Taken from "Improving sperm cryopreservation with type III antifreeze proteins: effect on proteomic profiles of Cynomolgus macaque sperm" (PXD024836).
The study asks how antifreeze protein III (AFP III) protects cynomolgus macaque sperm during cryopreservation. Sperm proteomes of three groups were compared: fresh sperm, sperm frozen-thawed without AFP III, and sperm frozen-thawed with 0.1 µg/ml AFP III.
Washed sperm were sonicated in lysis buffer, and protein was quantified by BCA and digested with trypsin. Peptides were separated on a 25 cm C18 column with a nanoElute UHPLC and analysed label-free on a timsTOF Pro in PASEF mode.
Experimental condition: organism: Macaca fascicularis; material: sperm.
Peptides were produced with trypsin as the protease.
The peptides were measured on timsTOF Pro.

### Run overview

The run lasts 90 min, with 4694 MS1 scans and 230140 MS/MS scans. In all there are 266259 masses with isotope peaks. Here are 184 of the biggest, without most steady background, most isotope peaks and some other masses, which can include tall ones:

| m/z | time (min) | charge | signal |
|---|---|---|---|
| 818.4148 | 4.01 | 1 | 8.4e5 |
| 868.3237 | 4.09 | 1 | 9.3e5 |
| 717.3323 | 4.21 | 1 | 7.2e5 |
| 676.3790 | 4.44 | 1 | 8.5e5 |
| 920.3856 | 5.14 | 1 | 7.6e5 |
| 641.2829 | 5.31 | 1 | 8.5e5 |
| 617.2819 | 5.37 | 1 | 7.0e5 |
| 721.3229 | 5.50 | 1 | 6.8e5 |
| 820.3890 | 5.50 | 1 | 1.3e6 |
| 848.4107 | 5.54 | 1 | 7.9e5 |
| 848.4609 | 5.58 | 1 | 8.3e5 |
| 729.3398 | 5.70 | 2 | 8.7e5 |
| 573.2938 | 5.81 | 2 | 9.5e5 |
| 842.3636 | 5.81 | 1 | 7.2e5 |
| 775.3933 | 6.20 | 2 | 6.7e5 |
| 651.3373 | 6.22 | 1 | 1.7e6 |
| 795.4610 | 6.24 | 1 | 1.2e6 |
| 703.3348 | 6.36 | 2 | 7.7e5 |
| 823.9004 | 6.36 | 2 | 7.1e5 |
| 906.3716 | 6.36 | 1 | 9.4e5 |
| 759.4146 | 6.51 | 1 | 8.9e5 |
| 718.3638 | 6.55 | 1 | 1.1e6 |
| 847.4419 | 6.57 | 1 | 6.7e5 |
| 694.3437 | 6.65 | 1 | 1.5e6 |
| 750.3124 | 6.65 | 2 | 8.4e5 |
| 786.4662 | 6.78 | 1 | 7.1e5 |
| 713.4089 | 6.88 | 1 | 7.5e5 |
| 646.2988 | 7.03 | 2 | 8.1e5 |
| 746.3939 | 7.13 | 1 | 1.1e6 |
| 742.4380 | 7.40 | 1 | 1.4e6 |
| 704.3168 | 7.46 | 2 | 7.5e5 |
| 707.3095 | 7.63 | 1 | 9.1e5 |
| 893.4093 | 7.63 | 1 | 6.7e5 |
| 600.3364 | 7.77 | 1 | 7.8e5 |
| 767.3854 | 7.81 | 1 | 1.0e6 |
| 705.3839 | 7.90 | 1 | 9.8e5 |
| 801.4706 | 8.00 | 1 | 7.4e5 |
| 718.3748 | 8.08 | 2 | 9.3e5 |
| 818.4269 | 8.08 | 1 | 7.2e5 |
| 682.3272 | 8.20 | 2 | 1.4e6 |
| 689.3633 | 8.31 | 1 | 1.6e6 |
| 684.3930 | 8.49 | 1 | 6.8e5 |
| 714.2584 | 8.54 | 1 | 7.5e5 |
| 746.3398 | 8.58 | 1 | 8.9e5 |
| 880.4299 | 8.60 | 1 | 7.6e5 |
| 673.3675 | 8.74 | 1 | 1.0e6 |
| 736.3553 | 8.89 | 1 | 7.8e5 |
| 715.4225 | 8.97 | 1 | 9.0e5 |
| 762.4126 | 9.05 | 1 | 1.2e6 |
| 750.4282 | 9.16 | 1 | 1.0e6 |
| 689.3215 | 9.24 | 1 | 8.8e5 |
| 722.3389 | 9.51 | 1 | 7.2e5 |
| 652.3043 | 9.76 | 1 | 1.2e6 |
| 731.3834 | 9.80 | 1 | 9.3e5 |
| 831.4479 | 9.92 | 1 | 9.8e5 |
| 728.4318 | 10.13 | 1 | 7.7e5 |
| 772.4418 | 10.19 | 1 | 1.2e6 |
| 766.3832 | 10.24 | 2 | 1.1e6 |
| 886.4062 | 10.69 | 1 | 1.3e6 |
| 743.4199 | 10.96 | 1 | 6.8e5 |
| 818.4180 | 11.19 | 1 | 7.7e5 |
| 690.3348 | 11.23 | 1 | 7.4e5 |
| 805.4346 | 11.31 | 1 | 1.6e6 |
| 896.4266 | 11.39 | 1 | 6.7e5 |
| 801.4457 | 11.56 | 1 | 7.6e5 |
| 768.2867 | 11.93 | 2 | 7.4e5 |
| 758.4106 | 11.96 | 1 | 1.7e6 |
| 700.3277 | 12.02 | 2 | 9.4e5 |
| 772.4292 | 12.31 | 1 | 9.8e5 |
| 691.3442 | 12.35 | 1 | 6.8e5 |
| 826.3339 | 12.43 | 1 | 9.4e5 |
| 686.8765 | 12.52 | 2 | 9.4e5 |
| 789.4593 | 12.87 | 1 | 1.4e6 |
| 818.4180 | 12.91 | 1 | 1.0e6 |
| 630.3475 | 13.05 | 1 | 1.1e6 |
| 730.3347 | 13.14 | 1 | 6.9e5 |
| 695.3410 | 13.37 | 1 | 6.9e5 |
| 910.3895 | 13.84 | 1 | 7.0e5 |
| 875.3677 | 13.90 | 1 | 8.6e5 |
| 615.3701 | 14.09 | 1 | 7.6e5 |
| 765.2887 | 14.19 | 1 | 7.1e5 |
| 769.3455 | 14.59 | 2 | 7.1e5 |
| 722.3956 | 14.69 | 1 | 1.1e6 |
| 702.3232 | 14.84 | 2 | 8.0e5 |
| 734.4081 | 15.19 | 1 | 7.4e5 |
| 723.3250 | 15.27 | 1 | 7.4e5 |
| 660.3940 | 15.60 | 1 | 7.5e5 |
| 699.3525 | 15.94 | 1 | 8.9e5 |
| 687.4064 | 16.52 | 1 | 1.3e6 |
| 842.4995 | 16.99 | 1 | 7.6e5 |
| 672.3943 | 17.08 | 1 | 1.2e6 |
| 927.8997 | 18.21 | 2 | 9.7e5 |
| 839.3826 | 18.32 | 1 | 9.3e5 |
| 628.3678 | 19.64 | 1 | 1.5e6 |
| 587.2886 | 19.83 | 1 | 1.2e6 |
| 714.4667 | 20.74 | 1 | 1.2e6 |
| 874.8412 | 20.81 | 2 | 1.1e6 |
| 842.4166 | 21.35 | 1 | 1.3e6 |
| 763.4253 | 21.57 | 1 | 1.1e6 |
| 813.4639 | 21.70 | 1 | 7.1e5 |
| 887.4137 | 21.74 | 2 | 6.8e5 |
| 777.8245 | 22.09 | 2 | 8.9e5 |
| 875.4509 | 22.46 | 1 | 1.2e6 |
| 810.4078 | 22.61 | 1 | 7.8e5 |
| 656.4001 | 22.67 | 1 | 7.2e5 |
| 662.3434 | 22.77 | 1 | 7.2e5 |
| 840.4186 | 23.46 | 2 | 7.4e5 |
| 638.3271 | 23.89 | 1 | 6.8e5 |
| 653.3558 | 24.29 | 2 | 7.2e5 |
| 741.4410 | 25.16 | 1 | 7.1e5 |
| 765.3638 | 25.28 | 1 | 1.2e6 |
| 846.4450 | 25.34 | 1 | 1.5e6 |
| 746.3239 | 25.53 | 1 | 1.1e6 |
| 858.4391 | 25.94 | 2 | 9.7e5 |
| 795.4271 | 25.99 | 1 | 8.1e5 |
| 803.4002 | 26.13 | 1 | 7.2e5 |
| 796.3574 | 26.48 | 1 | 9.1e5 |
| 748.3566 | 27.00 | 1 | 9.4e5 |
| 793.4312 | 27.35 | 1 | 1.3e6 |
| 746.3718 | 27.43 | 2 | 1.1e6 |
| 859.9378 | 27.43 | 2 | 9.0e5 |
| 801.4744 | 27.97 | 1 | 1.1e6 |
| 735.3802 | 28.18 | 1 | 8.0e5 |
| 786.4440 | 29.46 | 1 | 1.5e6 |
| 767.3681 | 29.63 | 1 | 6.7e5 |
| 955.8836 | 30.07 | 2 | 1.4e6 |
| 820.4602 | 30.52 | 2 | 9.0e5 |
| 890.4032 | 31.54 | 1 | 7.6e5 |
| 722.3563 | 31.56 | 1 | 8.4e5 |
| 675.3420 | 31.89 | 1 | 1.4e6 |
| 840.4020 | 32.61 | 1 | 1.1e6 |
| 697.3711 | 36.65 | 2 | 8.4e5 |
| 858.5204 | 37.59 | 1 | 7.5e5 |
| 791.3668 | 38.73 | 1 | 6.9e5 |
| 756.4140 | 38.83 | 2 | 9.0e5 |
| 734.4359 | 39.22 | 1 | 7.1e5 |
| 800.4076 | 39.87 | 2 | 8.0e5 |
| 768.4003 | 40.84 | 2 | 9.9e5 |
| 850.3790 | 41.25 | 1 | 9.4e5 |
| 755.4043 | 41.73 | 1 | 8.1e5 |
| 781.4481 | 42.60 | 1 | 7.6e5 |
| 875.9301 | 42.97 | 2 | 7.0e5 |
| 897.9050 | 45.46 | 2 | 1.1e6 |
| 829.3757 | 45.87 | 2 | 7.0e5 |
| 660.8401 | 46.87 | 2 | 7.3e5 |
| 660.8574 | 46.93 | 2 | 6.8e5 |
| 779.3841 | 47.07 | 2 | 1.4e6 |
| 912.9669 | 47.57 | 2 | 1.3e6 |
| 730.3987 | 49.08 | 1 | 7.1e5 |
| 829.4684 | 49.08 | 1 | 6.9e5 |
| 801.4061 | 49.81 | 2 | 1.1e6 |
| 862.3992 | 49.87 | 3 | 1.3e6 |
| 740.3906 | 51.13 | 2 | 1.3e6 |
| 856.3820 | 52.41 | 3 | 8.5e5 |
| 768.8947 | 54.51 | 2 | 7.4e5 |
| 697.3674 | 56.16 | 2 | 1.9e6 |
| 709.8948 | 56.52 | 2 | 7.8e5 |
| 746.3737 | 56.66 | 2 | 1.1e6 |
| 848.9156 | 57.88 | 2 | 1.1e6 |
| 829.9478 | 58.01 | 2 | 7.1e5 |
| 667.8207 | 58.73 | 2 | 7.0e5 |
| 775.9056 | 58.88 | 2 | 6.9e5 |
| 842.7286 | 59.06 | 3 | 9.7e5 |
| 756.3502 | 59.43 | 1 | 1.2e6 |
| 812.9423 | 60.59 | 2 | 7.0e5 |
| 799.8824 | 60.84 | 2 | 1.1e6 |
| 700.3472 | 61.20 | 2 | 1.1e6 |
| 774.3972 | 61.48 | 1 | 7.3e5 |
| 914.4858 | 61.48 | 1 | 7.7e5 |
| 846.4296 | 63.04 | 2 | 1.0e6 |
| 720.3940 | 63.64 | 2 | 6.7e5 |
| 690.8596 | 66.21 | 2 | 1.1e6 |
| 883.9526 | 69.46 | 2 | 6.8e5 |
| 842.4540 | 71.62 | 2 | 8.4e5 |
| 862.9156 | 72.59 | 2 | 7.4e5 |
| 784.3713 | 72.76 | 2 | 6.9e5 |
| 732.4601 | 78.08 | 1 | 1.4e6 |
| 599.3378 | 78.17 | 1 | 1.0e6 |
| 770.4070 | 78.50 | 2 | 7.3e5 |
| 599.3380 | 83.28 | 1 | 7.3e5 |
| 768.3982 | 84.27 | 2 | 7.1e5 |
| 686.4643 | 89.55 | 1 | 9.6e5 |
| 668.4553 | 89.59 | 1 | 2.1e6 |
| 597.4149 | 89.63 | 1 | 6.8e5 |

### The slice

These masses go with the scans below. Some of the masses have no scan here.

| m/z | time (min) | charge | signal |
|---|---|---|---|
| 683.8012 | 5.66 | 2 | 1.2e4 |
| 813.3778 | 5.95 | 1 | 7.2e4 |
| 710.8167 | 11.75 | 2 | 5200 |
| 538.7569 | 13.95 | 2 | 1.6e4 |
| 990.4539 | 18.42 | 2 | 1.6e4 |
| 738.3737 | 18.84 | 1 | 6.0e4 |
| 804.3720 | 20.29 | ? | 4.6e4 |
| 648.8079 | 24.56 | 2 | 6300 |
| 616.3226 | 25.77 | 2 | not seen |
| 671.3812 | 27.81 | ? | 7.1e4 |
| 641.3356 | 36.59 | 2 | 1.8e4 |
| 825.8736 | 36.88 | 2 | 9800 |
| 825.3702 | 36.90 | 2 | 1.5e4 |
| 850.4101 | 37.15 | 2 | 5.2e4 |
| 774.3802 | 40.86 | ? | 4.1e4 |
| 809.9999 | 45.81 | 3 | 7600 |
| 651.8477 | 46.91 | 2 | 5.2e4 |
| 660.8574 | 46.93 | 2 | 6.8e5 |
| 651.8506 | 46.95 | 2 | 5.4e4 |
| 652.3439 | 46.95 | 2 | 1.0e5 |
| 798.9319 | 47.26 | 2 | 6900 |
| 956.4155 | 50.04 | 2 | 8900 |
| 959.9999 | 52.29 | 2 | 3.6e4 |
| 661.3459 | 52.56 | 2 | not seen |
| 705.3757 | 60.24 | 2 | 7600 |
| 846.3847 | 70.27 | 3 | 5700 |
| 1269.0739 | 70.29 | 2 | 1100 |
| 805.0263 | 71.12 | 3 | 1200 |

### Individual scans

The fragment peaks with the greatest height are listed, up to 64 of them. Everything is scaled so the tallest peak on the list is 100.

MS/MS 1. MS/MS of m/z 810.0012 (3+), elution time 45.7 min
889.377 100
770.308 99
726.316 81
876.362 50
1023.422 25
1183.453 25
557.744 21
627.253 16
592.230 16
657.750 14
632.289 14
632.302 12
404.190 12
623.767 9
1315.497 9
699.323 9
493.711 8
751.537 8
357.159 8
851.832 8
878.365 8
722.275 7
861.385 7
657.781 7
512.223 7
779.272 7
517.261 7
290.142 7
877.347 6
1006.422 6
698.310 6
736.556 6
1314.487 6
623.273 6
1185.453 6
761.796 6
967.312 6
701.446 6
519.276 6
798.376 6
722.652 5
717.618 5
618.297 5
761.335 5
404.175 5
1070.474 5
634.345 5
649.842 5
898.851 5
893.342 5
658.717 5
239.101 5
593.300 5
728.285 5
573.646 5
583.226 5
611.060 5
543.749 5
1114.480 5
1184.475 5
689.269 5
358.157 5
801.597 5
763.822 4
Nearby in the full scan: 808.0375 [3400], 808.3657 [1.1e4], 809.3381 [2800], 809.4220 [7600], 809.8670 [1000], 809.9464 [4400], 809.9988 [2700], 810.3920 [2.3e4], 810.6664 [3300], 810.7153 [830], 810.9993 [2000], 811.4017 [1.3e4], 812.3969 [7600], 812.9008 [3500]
Proposed sequence: THC(cam)IDVYPQMC(cam)FDEDINDR
Conf.: very strong
Labelled peaks: 290.142 y2+, 358.157 internal EDI, 404.190 y3+, 493.711 b8++, 512.223 b4+, 517.261 y4+, 557.744 b9++, 583.226 y9-H2O++, 592.230 y9++, 623.273 b10++, 627.253 b5+, 632.302 y5+, 657.750 y10++, 726.316 b6+, 761.335 y6+, 761.796 y12-NH3++, 770.308 y12++, 779.272 internal PQMC(cam)FD, 851.832 y13++, 861.385 a7+, 876.362 y7+, 889.377 b7+, 898.851 b14++, 1006.422 y8-NH3+, 1023.422 y8+, 1114.480 b9+, 1183.453 y9+, 1314.487 y10+, 1315.497 y10+ iso1

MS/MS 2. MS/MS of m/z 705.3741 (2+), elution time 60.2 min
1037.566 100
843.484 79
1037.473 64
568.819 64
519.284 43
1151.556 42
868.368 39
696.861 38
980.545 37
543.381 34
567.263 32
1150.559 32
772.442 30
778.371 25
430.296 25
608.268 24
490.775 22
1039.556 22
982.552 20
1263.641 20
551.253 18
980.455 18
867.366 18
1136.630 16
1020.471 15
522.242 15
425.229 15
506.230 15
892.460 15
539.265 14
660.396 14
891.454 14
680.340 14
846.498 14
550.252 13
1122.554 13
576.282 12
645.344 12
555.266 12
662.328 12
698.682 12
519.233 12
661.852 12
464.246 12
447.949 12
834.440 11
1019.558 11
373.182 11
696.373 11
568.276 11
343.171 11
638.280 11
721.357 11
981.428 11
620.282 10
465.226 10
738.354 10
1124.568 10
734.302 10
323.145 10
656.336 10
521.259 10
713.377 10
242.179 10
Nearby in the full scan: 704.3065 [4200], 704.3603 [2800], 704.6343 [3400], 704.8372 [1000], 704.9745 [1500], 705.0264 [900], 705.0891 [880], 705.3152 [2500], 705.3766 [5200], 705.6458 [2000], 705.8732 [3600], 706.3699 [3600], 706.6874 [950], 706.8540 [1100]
Proposed sequence: SWVGHANDIGLLK
Conf.: very strong
Labelled peaks: 323.145 internal HAN, 343.171 internal WVG, 373.182 b3+, 430.296 y4+, 490.775 y9++, 519.233 b10++, 519.284 y10++, 539.265 a5+, 543.381 y5+, 567.263 b5+, 568.819 y11++, 620.282 b6-H2O+, 661.852 y12++, 696.373 p-H2O++, 696.861 p-NH3++, 772.442 y7+, 843.484 y8+, 867.366 b8+, 980.455 b9+, 980.545 y9+, 1019.558 y10-H2O+, 1037.473 b10+, 1037.566 y10+, 1122.554 a11+, 1136.630 y11+, 1150.559 b11+, 1151.556 b11+ iso1, 1263.641 b12+

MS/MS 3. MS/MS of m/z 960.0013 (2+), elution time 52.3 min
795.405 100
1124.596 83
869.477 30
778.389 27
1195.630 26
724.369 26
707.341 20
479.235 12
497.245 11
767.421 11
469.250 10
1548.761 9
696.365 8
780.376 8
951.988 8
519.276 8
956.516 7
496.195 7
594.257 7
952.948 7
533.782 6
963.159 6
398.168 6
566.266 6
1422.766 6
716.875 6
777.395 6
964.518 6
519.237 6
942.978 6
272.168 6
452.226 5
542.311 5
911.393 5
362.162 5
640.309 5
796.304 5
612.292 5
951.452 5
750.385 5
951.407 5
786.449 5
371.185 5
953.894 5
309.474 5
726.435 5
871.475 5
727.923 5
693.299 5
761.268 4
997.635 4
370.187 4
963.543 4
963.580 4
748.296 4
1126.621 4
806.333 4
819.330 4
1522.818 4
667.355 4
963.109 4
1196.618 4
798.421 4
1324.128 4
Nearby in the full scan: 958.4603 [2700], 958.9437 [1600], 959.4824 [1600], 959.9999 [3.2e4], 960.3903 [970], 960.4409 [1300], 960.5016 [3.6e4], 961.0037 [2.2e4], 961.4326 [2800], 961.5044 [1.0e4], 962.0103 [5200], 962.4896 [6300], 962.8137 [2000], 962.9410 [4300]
Proposed sequence: GPGWVNLAPASPGQLTTPR
Conf.: strong
Labelled peaks: 272.168 y2+, 469.250 a5+, 479.235 b5-H2O+, 497.245 b5+, 594.257 b6-NH3+, 707.341 b7-NH3+, 724.369 b7+, 777.395 b8-H2O+, 778.389 b8-NH3+, 795.405 b8+, 869.477 y8+, 956.516 y9+, 1124.596 y11+, 1195.630 y12+, 1422.766 y14+

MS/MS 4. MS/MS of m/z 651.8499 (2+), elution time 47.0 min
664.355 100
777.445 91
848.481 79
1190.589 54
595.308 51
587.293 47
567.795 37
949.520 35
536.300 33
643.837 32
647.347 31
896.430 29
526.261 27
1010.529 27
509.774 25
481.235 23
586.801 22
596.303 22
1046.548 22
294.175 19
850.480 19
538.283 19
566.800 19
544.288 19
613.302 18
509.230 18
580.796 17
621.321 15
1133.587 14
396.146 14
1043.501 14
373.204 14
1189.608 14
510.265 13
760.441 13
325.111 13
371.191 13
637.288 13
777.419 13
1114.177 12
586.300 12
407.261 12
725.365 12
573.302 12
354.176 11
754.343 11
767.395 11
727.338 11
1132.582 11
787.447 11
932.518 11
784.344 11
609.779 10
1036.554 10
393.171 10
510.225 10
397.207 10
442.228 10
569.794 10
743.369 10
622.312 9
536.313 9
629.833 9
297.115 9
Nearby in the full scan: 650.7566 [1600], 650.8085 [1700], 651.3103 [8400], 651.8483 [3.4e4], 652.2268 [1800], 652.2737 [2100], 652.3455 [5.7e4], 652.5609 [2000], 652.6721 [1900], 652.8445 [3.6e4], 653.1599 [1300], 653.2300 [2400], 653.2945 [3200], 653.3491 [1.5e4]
Proposed sequence: ISKQE(-h2o)AQELFK
Conf.: very weak
Could also be: IS(-h2o)KQEAQELFK - very weak
Positional isomers that this scan does not fully resolve.
Labelled peaks (first sequence): 294.175 y2+, 371.191 internal QEL, 407.261 y3+, 442.228 internal AQEL, 536.300 y4+, 569.794 b10-H2O++, 586.300 y10-H2O++, 595.308 y10++, 622.312 b6-NH3+, 664.355 y5+, 767.395 b7+, 896.430 b8+, 1189.608 y10+

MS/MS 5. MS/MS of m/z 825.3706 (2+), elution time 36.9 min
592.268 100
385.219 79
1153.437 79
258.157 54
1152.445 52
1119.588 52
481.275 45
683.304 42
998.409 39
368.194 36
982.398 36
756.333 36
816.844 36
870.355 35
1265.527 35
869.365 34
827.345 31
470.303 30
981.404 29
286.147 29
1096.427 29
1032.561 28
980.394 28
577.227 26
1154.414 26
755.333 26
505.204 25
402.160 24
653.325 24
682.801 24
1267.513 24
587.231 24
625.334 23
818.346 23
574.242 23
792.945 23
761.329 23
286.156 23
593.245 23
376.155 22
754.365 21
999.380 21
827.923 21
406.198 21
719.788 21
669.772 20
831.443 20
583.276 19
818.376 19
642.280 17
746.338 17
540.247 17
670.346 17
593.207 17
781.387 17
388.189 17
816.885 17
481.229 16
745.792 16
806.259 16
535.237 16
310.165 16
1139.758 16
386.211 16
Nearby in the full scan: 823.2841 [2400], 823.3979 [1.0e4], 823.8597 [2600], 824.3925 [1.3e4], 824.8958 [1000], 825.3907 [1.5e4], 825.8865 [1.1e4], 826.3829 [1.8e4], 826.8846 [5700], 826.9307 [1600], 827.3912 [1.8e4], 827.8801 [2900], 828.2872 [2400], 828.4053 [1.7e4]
Proposed sequence: WVVIGDE(-h2o)NYGEGSSR
Conf.: weak
Could also be: WVVIGD(-h2o)ENYGEGSSR - very weak
Positional isomers that this scan does not fully resolve.
Labelled peaks (first sequence): 258.157 a2+, 286.156 b2+, 385.219 b3+, 388.189 y4-H2O+, 406.198 y4+, 535.237 y5+, 574.242 y6-H2O+, 592.268 y6+, 670.346 b6+, 682.801 y13++, 755.333 y7+, 781.387 b7+, 869.365 y8+, 980.394 y9+, 981.404 y9+ iso1, 1152.445 y11+, 1265.527 y12+

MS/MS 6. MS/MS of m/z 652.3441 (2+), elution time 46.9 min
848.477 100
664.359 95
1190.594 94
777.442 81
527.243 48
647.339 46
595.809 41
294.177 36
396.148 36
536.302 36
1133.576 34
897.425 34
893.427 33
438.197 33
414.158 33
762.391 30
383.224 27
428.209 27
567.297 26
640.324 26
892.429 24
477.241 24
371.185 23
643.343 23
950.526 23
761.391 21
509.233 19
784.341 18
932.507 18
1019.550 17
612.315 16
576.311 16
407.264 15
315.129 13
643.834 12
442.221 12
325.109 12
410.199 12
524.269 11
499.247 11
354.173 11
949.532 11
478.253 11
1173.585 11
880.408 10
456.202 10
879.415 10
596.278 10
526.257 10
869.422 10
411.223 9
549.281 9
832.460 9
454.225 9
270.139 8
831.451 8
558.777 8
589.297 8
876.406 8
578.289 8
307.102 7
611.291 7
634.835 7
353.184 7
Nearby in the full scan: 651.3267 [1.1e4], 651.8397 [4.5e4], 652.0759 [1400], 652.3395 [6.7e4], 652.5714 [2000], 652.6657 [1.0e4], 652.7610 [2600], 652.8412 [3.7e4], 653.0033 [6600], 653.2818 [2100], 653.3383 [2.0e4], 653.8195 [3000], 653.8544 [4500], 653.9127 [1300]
Proposed sequence: ISKQ(-nh3)EAQELFK
Conf.: very weak
Labelled peaks: 294.177 y2+, 407.264 y3+, 456.202 internal SKQ(-nh3)E, 536.302 y4+, 595.809 y10++, 640.324 b6+, 643.343 p-H2O++, 643.834 p-NH3++, 647.339 y5-NH3+, 664.359 y5+, 869.422 a8+, 879.415 b8-H2O+, 880.408 b8-NH3+, 897.425 b8+, 1173.585 y10-NH3+, 1190.594 y10+

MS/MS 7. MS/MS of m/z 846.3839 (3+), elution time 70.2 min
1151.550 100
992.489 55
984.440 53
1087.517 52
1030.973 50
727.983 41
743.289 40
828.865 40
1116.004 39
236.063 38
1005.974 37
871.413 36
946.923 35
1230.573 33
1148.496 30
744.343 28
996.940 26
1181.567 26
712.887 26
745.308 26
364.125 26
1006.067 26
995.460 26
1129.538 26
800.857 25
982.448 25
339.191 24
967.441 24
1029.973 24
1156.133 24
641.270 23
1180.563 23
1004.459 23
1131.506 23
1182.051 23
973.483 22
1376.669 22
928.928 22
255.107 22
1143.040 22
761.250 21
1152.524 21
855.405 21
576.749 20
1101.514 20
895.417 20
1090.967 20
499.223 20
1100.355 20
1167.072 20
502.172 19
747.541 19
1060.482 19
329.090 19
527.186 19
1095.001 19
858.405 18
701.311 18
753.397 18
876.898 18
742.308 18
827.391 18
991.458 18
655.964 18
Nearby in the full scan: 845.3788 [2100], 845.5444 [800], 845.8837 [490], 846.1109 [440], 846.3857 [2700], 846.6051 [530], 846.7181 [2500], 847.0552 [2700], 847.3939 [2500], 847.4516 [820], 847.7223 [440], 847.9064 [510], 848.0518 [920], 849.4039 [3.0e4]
Proposed sequence: AGLPC(cam)QDLEFVQFHPTGIYGAGC(cam)
Conf.: strong
Labelled peaks: 364.125 y4+, 499.223 b5+, 527.186 y5+, 742.308 b7+, 855.405 b8+, 946.923 y17-H2O++, 984.440 b9+, 1005.974 b18++, 1087.517 b19++, 1090.967 y19-H2O++, 1116.004 b20++, 1131.506 b10+, 1143.040 b21-NH3++, 1148.496 y20++, 1151.550 b21++, 1230.573 b11+

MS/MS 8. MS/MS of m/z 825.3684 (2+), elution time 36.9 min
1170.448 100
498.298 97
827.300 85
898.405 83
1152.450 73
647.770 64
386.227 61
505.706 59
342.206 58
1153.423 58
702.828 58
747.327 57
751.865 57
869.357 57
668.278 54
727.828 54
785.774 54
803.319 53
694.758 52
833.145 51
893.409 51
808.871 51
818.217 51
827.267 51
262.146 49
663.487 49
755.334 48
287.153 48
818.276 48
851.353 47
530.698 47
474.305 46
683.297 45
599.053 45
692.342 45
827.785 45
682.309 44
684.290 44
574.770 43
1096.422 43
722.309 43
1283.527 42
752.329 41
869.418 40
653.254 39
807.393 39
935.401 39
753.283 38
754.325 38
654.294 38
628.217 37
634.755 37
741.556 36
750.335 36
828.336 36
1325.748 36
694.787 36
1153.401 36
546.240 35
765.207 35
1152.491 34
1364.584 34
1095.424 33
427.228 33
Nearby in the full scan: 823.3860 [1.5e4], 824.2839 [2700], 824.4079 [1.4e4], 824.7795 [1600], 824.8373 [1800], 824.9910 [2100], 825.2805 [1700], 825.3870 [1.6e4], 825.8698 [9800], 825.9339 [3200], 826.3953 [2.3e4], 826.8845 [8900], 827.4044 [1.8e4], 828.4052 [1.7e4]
Proposed sequence: not identified

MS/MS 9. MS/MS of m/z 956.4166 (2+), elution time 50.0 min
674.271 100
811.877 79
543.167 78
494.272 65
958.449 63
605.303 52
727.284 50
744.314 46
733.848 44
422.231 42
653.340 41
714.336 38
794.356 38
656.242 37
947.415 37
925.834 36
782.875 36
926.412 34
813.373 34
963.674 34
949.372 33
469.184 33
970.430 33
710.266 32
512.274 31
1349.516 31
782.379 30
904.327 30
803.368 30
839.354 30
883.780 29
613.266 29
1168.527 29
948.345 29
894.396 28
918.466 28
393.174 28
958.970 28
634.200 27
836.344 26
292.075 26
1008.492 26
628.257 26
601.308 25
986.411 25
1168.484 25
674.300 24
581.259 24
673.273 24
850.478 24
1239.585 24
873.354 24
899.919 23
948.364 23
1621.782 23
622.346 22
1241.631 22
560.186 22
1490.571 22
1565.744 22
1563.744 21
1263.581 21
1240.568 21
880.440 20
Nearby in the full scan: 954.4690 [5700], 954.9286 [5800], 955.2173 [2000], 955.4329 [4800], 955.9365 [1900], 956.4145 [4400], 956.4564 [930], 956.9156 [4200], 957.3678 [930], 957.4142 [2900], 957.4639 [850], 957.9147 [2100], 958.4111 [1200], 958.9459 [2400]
Proposed sequence: MC(cam)GPNLAC(cam)EDLSAAFQK
Conf.: strong
Labelled peaks: 292.075 b2+, 543.167 b5-NH3+, 560.186 b5+, 656.242 b6-NH3+, 673.273 b6+, 727.284 b7-NH3+, 733.848 y13++, 744.314 b7+, 782.379 y14++, 782.875 y14++ iso1, 947.415 p-H2O++, 1008.492 y9+, 1168.527 y10+, 1239.585 y11+, 1563.744 y14+

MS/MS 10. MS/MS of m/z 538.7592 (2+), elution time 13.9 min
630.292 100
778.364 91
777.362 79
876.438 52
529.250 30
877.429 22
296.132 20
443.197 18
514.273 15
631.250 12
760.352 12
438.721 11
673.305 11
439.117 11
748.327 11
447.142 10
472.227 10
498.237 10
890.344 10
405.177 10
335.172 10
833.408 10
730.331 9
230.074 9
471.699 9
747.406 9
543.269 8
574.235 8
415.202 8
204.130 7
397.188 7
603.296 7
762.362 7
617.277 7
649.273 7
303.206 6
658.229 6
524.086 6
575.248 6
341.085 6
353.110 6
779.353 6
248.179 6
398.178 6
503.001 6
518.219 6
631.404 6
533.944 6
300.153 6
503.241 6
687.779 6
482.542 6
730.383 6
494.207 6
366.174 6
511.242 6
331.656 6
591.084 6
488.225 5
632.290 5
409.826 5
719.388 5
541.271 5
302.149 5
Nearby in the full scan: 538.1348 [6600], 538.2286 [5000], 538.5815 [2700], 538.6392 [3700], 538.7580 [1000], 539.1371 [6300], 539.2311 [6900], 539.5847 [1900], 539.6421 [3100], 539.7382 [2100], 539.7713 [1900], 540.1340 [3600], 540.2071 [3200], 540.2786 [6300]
Proposed sequence: AEVFTGHMGK
Conf.: very strong
Labelled peaks: 204.130 y2+, 296.132 internal TGH, 300.153 b3+, 335.172 y3+, 438.721 y8++, 443.197 internal FTGH, 472.227 y4+, 503.241 y9++, 529.250 y5+, 630.292 y6+, 777.362 y7+, 876.438 y8+

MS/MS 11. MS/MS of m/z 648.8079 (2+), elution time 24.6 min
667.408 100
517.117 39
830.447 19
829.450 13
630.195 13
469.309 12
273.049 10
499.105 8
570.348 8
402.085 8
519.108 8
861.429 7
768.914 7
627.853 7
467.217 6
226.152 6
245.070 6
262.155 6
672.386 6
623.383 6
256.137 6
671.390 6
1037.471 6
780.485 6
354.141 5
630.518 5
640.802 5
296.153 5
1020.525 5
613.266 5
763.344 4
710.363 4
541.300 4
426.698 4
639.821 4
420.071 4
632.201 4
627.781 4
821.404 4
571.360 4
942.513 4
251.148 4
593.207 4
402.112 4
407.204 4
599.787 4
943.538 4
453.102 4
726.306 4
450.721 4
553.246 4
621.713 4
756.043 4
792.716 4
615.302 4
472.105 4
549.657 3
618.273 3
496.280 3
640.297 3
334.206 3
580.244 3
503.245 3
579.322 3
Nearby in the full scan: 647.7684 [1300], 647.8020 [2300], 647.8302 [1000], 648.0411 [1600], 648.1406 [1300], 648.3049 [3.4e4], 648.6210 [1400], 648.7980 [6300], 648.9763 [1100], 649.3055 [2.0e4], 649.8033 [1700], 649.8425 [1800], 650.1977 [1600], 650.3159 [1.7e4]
Proposed sequence: C(pyrocam)EEDLPTPKPK
Conf.: weak
Labelled peaks: 226.152 y2-H2O+, 273.049 b2+, 334.206 y6++, 402.085 b3+, 469.309 y4+, 499.105 b4-H2O+, 517.117 b4+, 570.348 y5+, 630.195 b5+, 640.297 p-NH3++, 640.802 p-NH3++ iso1, 667.408 y6+, 780.485 y7+

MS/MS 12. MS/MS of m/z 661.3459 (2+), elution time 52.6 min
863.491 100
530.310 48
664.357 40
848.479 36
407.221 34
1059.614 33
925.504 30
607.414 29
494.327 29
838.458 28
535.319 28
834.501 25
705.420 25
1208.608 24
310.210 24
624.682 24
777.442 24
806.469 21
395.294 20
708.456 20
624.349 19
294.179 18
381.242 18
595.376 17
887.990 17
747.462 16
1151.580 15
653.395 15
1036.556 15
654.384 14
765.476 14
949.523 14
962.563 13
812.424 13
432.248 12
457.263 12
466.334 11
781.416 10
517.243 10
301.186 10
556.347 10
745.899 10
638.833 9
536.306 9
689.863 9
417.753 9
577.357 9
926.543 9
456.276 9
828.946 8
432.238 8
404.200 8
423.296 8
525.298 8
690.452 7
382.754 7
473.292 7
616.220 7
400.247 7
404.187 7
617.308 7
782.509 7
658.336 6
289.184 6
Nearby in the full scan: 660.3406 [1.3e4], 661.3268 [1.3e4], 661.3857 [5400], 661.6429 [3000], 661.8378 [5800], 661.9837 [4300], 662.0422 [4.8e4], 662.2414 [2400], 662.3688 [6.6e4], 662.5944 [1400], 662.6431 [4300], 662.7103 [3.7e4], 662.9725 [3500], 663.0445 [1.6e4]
Proposed sequence: ISKQ(deam)EAQELFK
Conf.: weak
Labelled peaks: 294.179 y2+, 536.306 y4+, 658.336 b6+, 664.357 y5+, 1208.608 y10+

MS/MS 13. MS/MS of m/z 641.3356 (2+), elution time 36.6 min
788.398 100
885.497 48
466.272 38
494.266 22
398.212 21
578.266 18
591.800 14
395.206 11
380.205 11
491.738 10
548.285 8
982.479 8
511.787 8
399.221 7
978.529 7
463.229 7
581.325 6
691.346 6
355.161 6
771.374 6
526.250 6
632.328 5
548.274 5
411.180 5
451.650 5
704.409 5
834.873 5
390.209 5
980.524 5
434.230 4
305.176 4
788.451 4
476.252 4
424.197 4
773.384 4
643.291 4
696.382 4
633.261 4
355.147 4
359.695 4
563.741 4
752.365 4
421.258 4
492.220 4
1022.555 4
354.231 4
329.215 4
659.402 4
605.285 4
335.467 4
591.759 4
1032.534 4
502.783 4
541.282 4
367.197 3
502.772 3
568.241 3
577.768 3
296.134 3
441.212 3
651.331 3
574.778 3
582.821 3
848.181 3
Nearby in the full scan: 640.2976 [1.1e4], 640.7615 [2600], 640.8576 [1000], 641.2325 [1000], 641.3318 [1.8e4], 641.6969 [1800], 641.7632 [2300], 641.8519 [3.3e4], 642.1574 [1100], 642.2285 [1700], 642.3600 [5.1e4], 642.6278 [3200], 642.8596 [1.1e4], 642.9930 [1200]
Proposed sequence: VSLGHPIGMSGAR
Conf.: very strong
Labelled peaks: 390.209 y4+, 463.229 y9++, 466.272 a5+, 476.252 b5-H2O+, 491.738 y10++, 494.266 b5+, 548.285 y11++, 578.266 y6+, 591.800 y12++, 632.328 p-H2O++, 691.346 y7+, 704.409 b7+, 771.374 y8-NH3+, 788.398 y8+, 982.479 y10+

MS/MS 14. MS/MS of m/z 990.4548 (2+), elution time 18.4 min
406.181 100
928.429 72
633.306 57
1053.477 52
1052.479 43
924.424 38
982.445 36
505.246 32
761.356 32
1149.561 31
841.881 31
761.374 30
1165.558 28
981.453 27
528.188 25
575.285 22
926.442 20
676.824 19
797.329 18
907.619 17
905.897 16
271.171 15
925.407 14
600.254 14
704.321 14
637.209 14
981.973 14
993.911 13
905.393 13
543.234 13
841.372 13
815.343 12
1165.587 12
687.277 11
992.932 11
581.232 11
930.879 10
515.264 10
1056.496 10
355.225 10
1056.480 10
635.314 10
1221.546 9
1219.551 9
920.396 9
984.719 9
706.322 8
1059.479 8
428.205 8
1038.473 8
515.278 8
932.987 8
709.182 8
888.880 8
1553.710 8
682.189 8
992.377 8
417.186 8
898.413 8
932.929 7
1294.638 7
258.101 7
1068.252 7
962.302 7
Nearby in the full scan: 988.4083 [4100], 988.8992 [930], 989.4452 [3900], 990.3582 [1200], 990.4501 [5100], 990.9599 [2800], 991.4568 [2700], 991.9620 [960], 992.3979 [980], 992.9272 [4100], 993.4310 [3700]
Proposed sequence: VAQEDGSQIQYQQVC(cam)AR
Conf.: very strong
Labelled peaks: 271.171 a3+, 406.181 y3+, 428.205 b4+, 505.246 y4+, 543.234 b5+, 600.254 b6+, 633.306 y5+, 687.277 b7+, 761.374 y6+, 797.329 b8-H2O+, 815.343 b8+, 841.372 y14++, 905.393 y15++, 905.897 y15++ iso1, 924.424 y7+, 928.429 b9+, 981.453 p-H2O++, 1038.473 b10-H2O+, 1052.479 y8+, 1053.477 y8+ iso1, 1056.496 b10+, 1165.558 y9+, 1219.551 b11+

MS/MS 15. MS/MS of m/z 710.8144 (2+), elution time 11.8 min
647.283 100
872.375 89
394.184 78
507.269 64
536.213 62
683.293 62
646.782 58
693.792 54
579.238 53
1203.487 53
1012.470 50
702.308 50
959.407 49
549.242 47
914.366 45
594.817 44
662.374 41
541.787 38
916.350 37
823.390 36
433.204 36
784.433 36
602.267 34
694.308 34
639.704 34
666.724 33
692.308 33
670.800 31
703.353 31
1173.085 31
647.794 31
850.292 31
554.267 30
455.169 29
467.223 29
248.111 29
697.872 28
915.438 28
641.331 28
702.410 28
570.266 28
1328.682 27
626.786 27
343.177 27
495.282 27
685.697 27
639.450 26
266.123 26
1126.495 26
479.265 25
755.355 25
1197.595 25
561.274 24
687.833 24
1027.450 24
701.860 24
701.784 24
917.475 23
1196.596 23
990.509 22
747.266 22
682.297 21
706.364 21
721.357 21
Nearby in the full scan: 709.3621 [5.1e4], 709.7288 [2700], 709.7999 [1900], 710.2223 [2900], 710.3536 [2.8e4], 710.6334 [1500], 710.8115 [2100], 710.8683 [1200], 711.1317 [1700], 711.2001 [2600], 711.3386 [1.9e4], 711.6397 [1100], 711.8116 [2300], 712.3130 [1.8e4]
Proposed sequence: GAHQLDSYSEDAK
Conf.: very strong
Labelled peaks: 248.111 b3-H2O+, 266.123 b3+, 394.184 b4+, 507.269 b5+, 536.213 b10-NH3++, 549.242 y5+, 646.782 y11++, 682.297 y12++, 692.308 b7-NH3+, 694.308 y6-H2O+, 702.308 p-NH3++, 872.375 b8+, 914.366 y8+, 959.407 b9+, 1027.450 y9+, 1203.487 b11+

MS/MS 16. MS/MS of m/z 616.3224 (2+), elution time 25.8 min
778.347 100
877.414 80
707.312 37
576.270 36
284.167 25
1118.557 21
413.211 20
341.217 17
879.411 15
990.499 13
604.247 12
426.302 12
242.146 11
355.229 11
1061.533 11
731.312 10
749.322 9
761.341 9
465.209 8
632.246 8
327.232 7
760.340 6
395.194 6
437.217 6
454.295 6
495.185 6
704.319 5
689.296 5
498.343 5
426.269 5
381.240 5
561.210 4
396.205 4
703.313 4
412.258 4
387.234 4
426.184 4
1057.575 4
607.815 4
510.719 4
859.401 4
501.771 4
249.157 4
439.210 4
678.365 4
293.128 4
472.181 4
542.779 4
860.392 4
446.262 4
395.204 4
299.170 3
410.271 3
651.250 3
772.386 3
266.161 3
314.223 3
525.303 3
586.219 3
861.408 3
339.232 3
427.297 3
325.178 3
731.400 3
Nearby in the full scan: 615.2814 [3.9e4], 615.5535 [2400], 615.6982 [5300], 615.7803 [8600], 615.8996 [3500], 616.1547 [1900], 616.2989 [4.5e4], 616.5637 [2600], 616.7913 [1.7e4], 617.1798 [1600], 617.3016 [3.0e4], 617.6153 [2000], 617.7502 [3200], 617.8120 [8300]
Proposed sequence: LGALVAMYEHK
Conf.: very strong
Labelled peaks: 242.146 b3+, 266.161 y2-H2O+, 284.167 y2+, 341.217 internal GALV, 355.229 b4+, 395.204 y3-H2O+, 413.211 y3+, 426.302 a5+, 439.210 y7++, 454.295 b5+, 465.209 internal VAMY, 495.185 internal AMYE, 561.210 internal MYEH, 576.270 y4+, 607.815 p-NH3++, 689.296 y5-H2O+, 707.312 y5+, 760.340 y6-H2O+, 778.347 y6+, 859.401 y7-H2O+, 860.392 y7-NH3+, 877.414 y7+, 990.499 y8+, 1061.533 y9+, 1118.557 y10+

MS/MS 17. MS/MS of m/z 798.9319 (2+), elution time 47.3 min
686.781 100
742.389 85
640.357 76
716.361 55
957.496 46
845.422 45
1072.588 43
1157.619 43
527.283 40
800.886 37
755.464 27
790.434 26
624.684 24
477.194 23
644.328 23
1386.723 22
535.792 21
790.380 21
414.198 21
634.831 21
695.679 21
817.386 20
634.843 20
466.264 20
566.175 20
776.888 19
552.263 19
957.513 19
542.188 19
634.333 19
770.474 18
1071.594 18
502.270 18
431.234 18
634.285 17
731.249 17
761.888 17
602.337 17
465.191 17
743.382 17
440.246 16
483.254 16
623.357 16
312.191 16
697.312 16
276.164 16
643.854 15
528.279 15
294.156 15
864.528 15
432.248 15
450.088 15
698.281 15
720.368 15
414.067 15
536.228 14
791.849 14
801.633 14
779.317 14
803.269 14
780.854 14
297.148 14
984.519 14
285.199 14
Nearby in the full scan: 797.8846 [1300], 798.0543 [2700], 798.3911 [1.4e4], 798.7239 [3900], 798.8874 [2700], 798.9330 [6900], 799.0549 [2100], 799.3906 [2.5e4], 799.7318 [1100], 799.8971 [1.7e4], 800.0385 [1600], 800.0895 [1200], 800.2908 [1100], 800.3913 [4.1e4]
Proposed sequence: IPTQSLLQDVAGQAR
Conf.: very strong
Labelled peaks: 312.191 b3+, 414.198 y8-NH3++, 431.234 y4+, 440.246 b4+, 502.270 y5+, 527.283 b5+, 535.792 y10++, 634.333 y12-H2O++, 634.831 y12-NH3++, 640.357 b6+, 716.361 y7+, 742.389 y14++, 957.513 y9+, 1157.619 y11+, 1386.723 y13+

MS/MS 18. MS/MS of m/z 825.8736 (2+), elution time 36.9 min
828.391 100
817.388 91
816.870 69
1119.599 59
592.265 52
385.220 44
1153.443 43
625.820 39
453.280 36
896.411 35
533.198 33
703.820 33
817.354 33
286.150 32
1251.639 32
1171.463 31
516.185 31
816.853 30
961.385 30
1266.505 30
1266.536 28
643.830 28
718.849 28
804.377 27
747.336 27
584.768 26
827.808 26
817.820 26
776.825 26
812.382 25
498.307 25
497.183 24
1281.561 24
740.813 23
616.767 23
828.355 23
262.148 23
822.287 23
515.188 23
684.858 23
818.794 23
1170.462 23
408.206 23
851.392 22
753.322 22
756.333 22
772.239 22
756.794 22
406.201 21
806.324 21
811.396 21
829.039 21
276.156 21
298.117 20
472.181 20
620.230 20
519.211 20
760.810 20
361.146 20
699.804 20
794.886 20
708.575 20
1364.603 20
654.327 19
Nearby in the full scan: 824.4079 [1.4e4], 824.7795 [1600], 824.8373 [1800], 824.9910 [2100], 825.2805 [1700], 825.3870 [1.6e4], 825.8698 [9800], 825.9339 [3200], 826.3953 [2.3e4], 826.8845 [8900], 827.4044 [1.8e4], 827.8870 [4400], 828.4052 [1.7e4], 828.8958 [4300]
Proposed sequence: WVVIGDEN(-nh3)YGEGSSR
Conf.: very weak
Labelled peaks: 262.148 y2+, 286.150 b2+, 385.220 b3+, 406.201 y4+, 498.307 b4+, 592.265 y6+, 816.870 p-H2O++, 817.354 p-NH3++, 896.411 b8+, 1153.443 y11+, 1266.536 y12+

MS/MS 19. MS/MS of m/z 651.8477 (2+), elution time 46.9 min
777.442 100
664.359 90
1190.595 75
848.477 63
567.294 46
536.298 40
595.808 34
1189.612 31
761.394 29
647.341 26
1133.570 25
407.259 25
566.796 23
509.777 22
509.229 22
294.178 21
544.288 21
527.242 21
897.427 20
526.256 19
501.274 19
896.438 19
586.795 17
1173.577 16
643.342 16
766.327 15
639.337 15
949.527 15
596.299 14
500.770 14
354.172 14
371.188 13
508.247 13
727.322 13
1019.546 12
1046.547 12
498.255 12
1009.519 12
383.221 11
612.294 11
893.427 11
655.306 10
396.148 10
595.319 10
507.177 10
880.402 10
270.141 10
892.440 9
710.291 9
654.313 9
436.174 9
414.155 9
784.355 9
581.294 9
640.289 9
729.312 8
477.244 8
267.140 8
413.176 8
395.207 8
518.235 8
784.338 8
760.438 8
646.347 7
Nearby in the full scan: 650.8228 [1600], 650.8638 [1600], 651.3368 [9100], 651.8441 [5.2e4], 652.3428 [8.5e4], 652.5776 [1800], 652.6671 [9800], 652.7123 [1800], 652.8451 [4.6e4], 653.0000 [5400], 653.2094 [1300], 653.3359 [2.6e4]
Proposed sequence: ISKQE(-h2o)AQELFK
Conf.: weak
Could also be: IS(-h2o)KQEAQELFK - weak
Positional isomers that this scan does not fully resolve.
Labelled peaks (first sequence): 294.178 y2+, 371.188 internal QEL, 407.259 y3+, 536.298 y4+, 586.795 y10-NH3++, 639.337 b6+, 643.342 p-NH3++, 646.347 y5-H2O+, 647.341 y5-NH3+, 664.359 y5+, 896.438 b8+, 1009.519 b9+, 1189.612 y10+

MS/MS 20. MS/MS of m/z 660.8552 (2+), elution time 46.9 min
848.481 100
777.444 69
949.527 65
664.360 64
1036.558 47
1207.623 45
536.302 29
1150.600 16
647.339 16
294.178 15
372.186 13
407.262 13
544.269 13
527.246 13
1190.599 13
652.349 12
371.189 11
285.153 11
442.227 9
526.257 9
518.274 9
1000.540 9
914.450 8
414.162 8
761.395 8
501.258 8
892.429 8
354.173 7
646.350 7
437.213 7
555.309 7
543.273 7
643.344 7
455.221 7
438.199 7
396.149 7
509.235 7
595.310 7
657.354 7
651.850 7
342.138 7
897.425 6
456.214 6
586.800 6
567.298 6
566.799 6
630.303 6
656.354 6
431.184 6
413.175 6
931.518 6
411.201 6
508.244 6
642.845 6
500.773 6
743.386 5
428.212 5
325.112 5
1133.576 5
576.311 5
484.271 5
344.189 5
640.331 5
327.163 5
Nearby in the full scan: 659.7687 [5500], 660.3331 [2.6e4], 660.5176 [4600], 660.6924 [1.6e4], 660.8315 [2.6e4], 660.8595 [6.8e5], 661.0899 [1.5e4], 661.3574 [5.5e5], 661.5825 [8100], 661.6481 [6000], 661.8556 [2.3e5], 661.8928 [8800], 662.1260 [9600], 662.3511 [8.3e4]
Proposed sequence: ISKQEAQELFK
Conf.: moderate
Labelled peaks: 294.178 y2+, 344.189 internal SKQ, 371.189 internal QEL, 407.262 y3+, 442.227 internal AQEL, 536.302 y4+, 595.310 y10-H2O++, 646.350 y5-H2O+, 647.339 y5-NH3+, 651.850 p-H2O++, 652.349 p-NH3++, 657.354 b6+, 664.360 y5+, 897.425 b8-NH3+, 914.450 b8+, 1190.599 y10-NH3+, 1207.623 y10+

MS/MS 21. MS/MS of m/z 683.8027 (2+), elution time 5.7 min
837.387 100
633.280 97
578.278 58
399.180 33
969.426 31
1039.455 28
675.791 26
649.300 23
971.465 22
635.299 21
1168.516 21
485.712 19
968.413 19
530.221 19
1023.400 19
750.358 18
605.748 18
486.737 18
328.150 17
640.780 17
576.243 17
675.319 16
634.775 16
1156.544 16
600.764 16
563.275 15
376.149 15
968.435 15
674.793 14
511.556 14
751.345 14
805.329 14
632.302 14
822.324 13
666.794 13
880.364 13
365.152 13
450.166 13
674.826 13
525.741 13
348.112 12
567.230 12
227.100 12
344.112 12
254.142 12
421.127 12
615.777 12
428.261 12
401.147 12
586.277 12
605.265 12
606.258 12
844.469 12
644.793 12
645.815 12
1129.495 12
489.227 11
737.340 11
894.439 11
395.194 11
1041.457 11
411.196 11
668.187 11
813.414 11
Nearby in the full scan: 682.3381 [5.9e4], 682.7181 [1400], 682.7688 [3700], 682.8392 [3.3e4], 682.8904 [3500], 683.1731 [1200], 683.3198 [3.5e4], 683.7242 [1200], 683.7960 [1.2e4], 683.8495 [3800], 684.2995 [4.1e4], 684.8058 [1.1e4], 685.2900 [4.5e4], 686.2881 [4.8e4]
Proposed sequence: TPEAMSTSGDKDK
Conf.: very strong
Labelled peaks: 328.150 b3+, 399.180 b4+, 530.221 b5+, 576.243 y11-NH3++, 633.280 y12++, 649.300 y6+, 674.793 p-H2O++, 750.358 y7+, 805.329 b8+, 837.387 y8+, 968.435 y9+, 1039.455 y10+, 1168.516 y11+

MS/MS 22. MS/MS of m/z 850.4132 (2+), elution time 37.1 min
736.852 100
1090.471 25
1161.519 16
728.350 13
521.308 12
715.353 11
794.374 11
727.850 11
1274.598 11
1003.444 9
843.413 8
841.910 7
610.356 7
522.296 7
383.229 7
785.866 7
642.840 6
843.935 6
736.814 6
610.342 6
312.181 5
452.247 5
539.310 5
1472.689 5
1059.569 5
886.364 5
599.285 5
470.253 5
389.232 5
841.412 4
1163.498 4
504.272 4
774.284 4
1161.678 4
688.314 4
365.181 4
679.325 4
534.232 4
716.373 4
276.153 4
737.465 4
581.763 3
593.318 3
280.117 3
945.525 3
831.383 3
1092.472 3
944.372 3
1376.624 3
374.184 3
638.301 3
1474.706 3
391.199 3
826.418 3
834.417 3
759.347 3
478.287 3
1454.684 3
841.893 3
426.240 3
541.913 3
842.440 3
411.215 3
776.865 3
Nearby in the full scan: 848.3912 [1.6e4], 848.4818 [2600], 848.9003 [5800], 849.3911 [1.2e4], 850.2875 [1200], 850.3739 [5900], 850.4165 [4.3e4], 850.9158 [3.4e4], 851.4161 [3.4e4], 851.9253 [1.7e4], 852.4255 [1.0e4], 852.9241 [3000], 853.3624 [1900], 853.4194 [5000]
Proposed sequence: LNPTLASC(cam)QYYLEK
Conf.: very strong
Labelled peaks: 276.153 y2+, 389.232 y3+, 426.240 b4+, 470.253 internal PTLAS, 521.308 b5-H2O+, 522.296 b5-NH3+, 539.310 b5+, 593.318 b6-NH3+, 610.356 b6+, 679.325 y11-H2O++, 688.314 y11++, 715.353 y5+, 727.850 y12-H2O++, 728.350 y12-NH3++, 736.852 y12++, 841.412 p-H2O++, 841.910 p-NH3++, 843.413 y6+, 1003.444 y7+, 1090.471 y8+, 1161.519 y9+, 1274.598 y10+, 1454.684 y12-H2O+, 1472.689 y12+

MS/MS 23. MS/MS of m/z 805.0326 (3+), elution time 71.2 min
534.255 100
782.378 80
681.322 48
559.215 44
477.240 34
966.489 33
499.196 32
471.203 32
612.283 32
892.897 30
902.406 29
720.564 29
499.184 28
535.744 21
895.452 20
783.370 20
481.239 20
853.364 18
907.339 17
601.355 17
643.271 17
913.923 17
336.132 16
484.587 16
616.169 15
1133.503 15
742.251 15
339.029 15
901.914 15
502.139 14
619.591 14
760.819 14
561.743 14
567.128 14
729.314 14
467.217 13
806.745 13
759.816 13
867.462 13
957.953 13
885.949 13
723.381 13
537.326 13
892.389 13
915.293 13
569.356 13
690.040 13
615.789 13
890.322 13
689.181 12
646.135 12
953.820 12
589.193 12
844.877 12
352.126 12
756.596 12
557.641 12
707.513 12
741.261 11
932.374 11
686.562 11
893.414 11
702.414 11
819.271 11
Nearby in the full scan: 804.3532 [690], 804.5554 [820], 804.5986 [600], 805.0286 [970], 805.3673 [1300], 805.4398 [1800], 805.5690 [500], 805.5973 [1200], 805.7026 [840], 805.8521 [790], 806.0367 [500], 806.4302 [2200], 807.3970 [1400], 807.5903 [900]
Proposed sequence: YMGFIPSMQDNYALTFGNSTR
Conf.: strong
Labelled peaks: 336.132 internal MGF, 352.126 b3+, 471.203 a4+, 477.240 y4+, 499.196 b4+, 534.255 y5+, 559.215 internal PSMQD, 612.283 b5+, 681.322 y6+, 782.378 y7+, 892.389 y16-H2O++, 892.897 y16-NH3++, 895.452 y8+, 957.953 y17++, 966.489 y9+

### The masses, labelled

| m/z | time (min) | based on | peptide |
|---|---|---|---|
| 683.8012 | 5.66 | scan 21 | TPEAMSTSGDKDK |
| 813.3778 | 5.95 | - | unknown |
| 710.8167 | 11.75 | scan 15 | GAHQLDSYSEDAK |
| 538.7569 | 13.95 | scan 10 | AEVFTGHMGK |
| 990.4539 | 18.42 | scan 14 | VAQEDGSQIQYQQVC(cam)AR |
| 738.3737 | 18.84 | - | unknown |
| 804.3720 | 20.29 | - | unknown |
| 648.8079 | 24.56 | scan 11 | C(pyrocam)EEDLPTPKPK (only a guess) |
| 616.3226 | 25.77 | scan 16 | LGALVAMYEHK |
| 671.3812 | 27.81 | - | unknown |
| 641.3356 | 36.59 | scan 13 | VSLGHPIGMSGAR |
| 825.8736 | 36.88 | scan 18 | WVVIGDEN(-nh3)YGEGSSR (only a guess) |
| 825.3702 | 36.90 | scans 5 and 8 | WVVIGDE(-h2o)NYGEGSSR (site uncertain) |
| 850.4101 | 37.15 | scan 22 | LNPTLASC(cam)QYYLEK |
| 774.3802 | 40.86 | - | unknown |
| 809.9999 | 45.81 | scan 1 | THC(cam)IDVYPQMC(cam)FDEDINDR |
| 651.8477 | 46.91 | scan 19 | ISKQE(-h2o)AQELFK (site uncertain) |
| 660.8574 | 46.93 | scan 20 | ISKQEAQELFK (uncertain) |
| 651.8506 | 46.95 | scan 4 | ISKQE(-h2o)AQELFK (only a guess) |
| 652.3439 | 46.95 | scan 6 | ISKQ(-nh3)EAQELFK (only a guess) |
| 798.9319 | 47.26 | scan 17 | IPTQSLLQDVAGQAR |
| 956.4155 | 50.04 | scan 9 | MC(cam)GPNLAC(cam)EDLSAAFQK |
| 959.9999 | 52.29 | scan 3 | GPGWVNLAPASPGQLTTPR |
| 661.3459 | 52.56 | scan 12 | ISKQ(deam)EAQELFK (only a guess) |
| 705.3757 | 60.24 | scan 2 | SWVGHANDIGLLK |
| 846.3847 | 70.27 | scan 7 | AGLPC(cam)QDLEFVQFHPTGIYGAGC(cam) |
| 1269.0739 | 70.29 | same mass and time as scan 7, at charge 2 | AGLPC(cam)QDLEFVQFHPTGIYGAGC(cam) |
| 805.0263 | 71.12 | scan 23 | YMGFIPSMQDNYALTFGNSTR |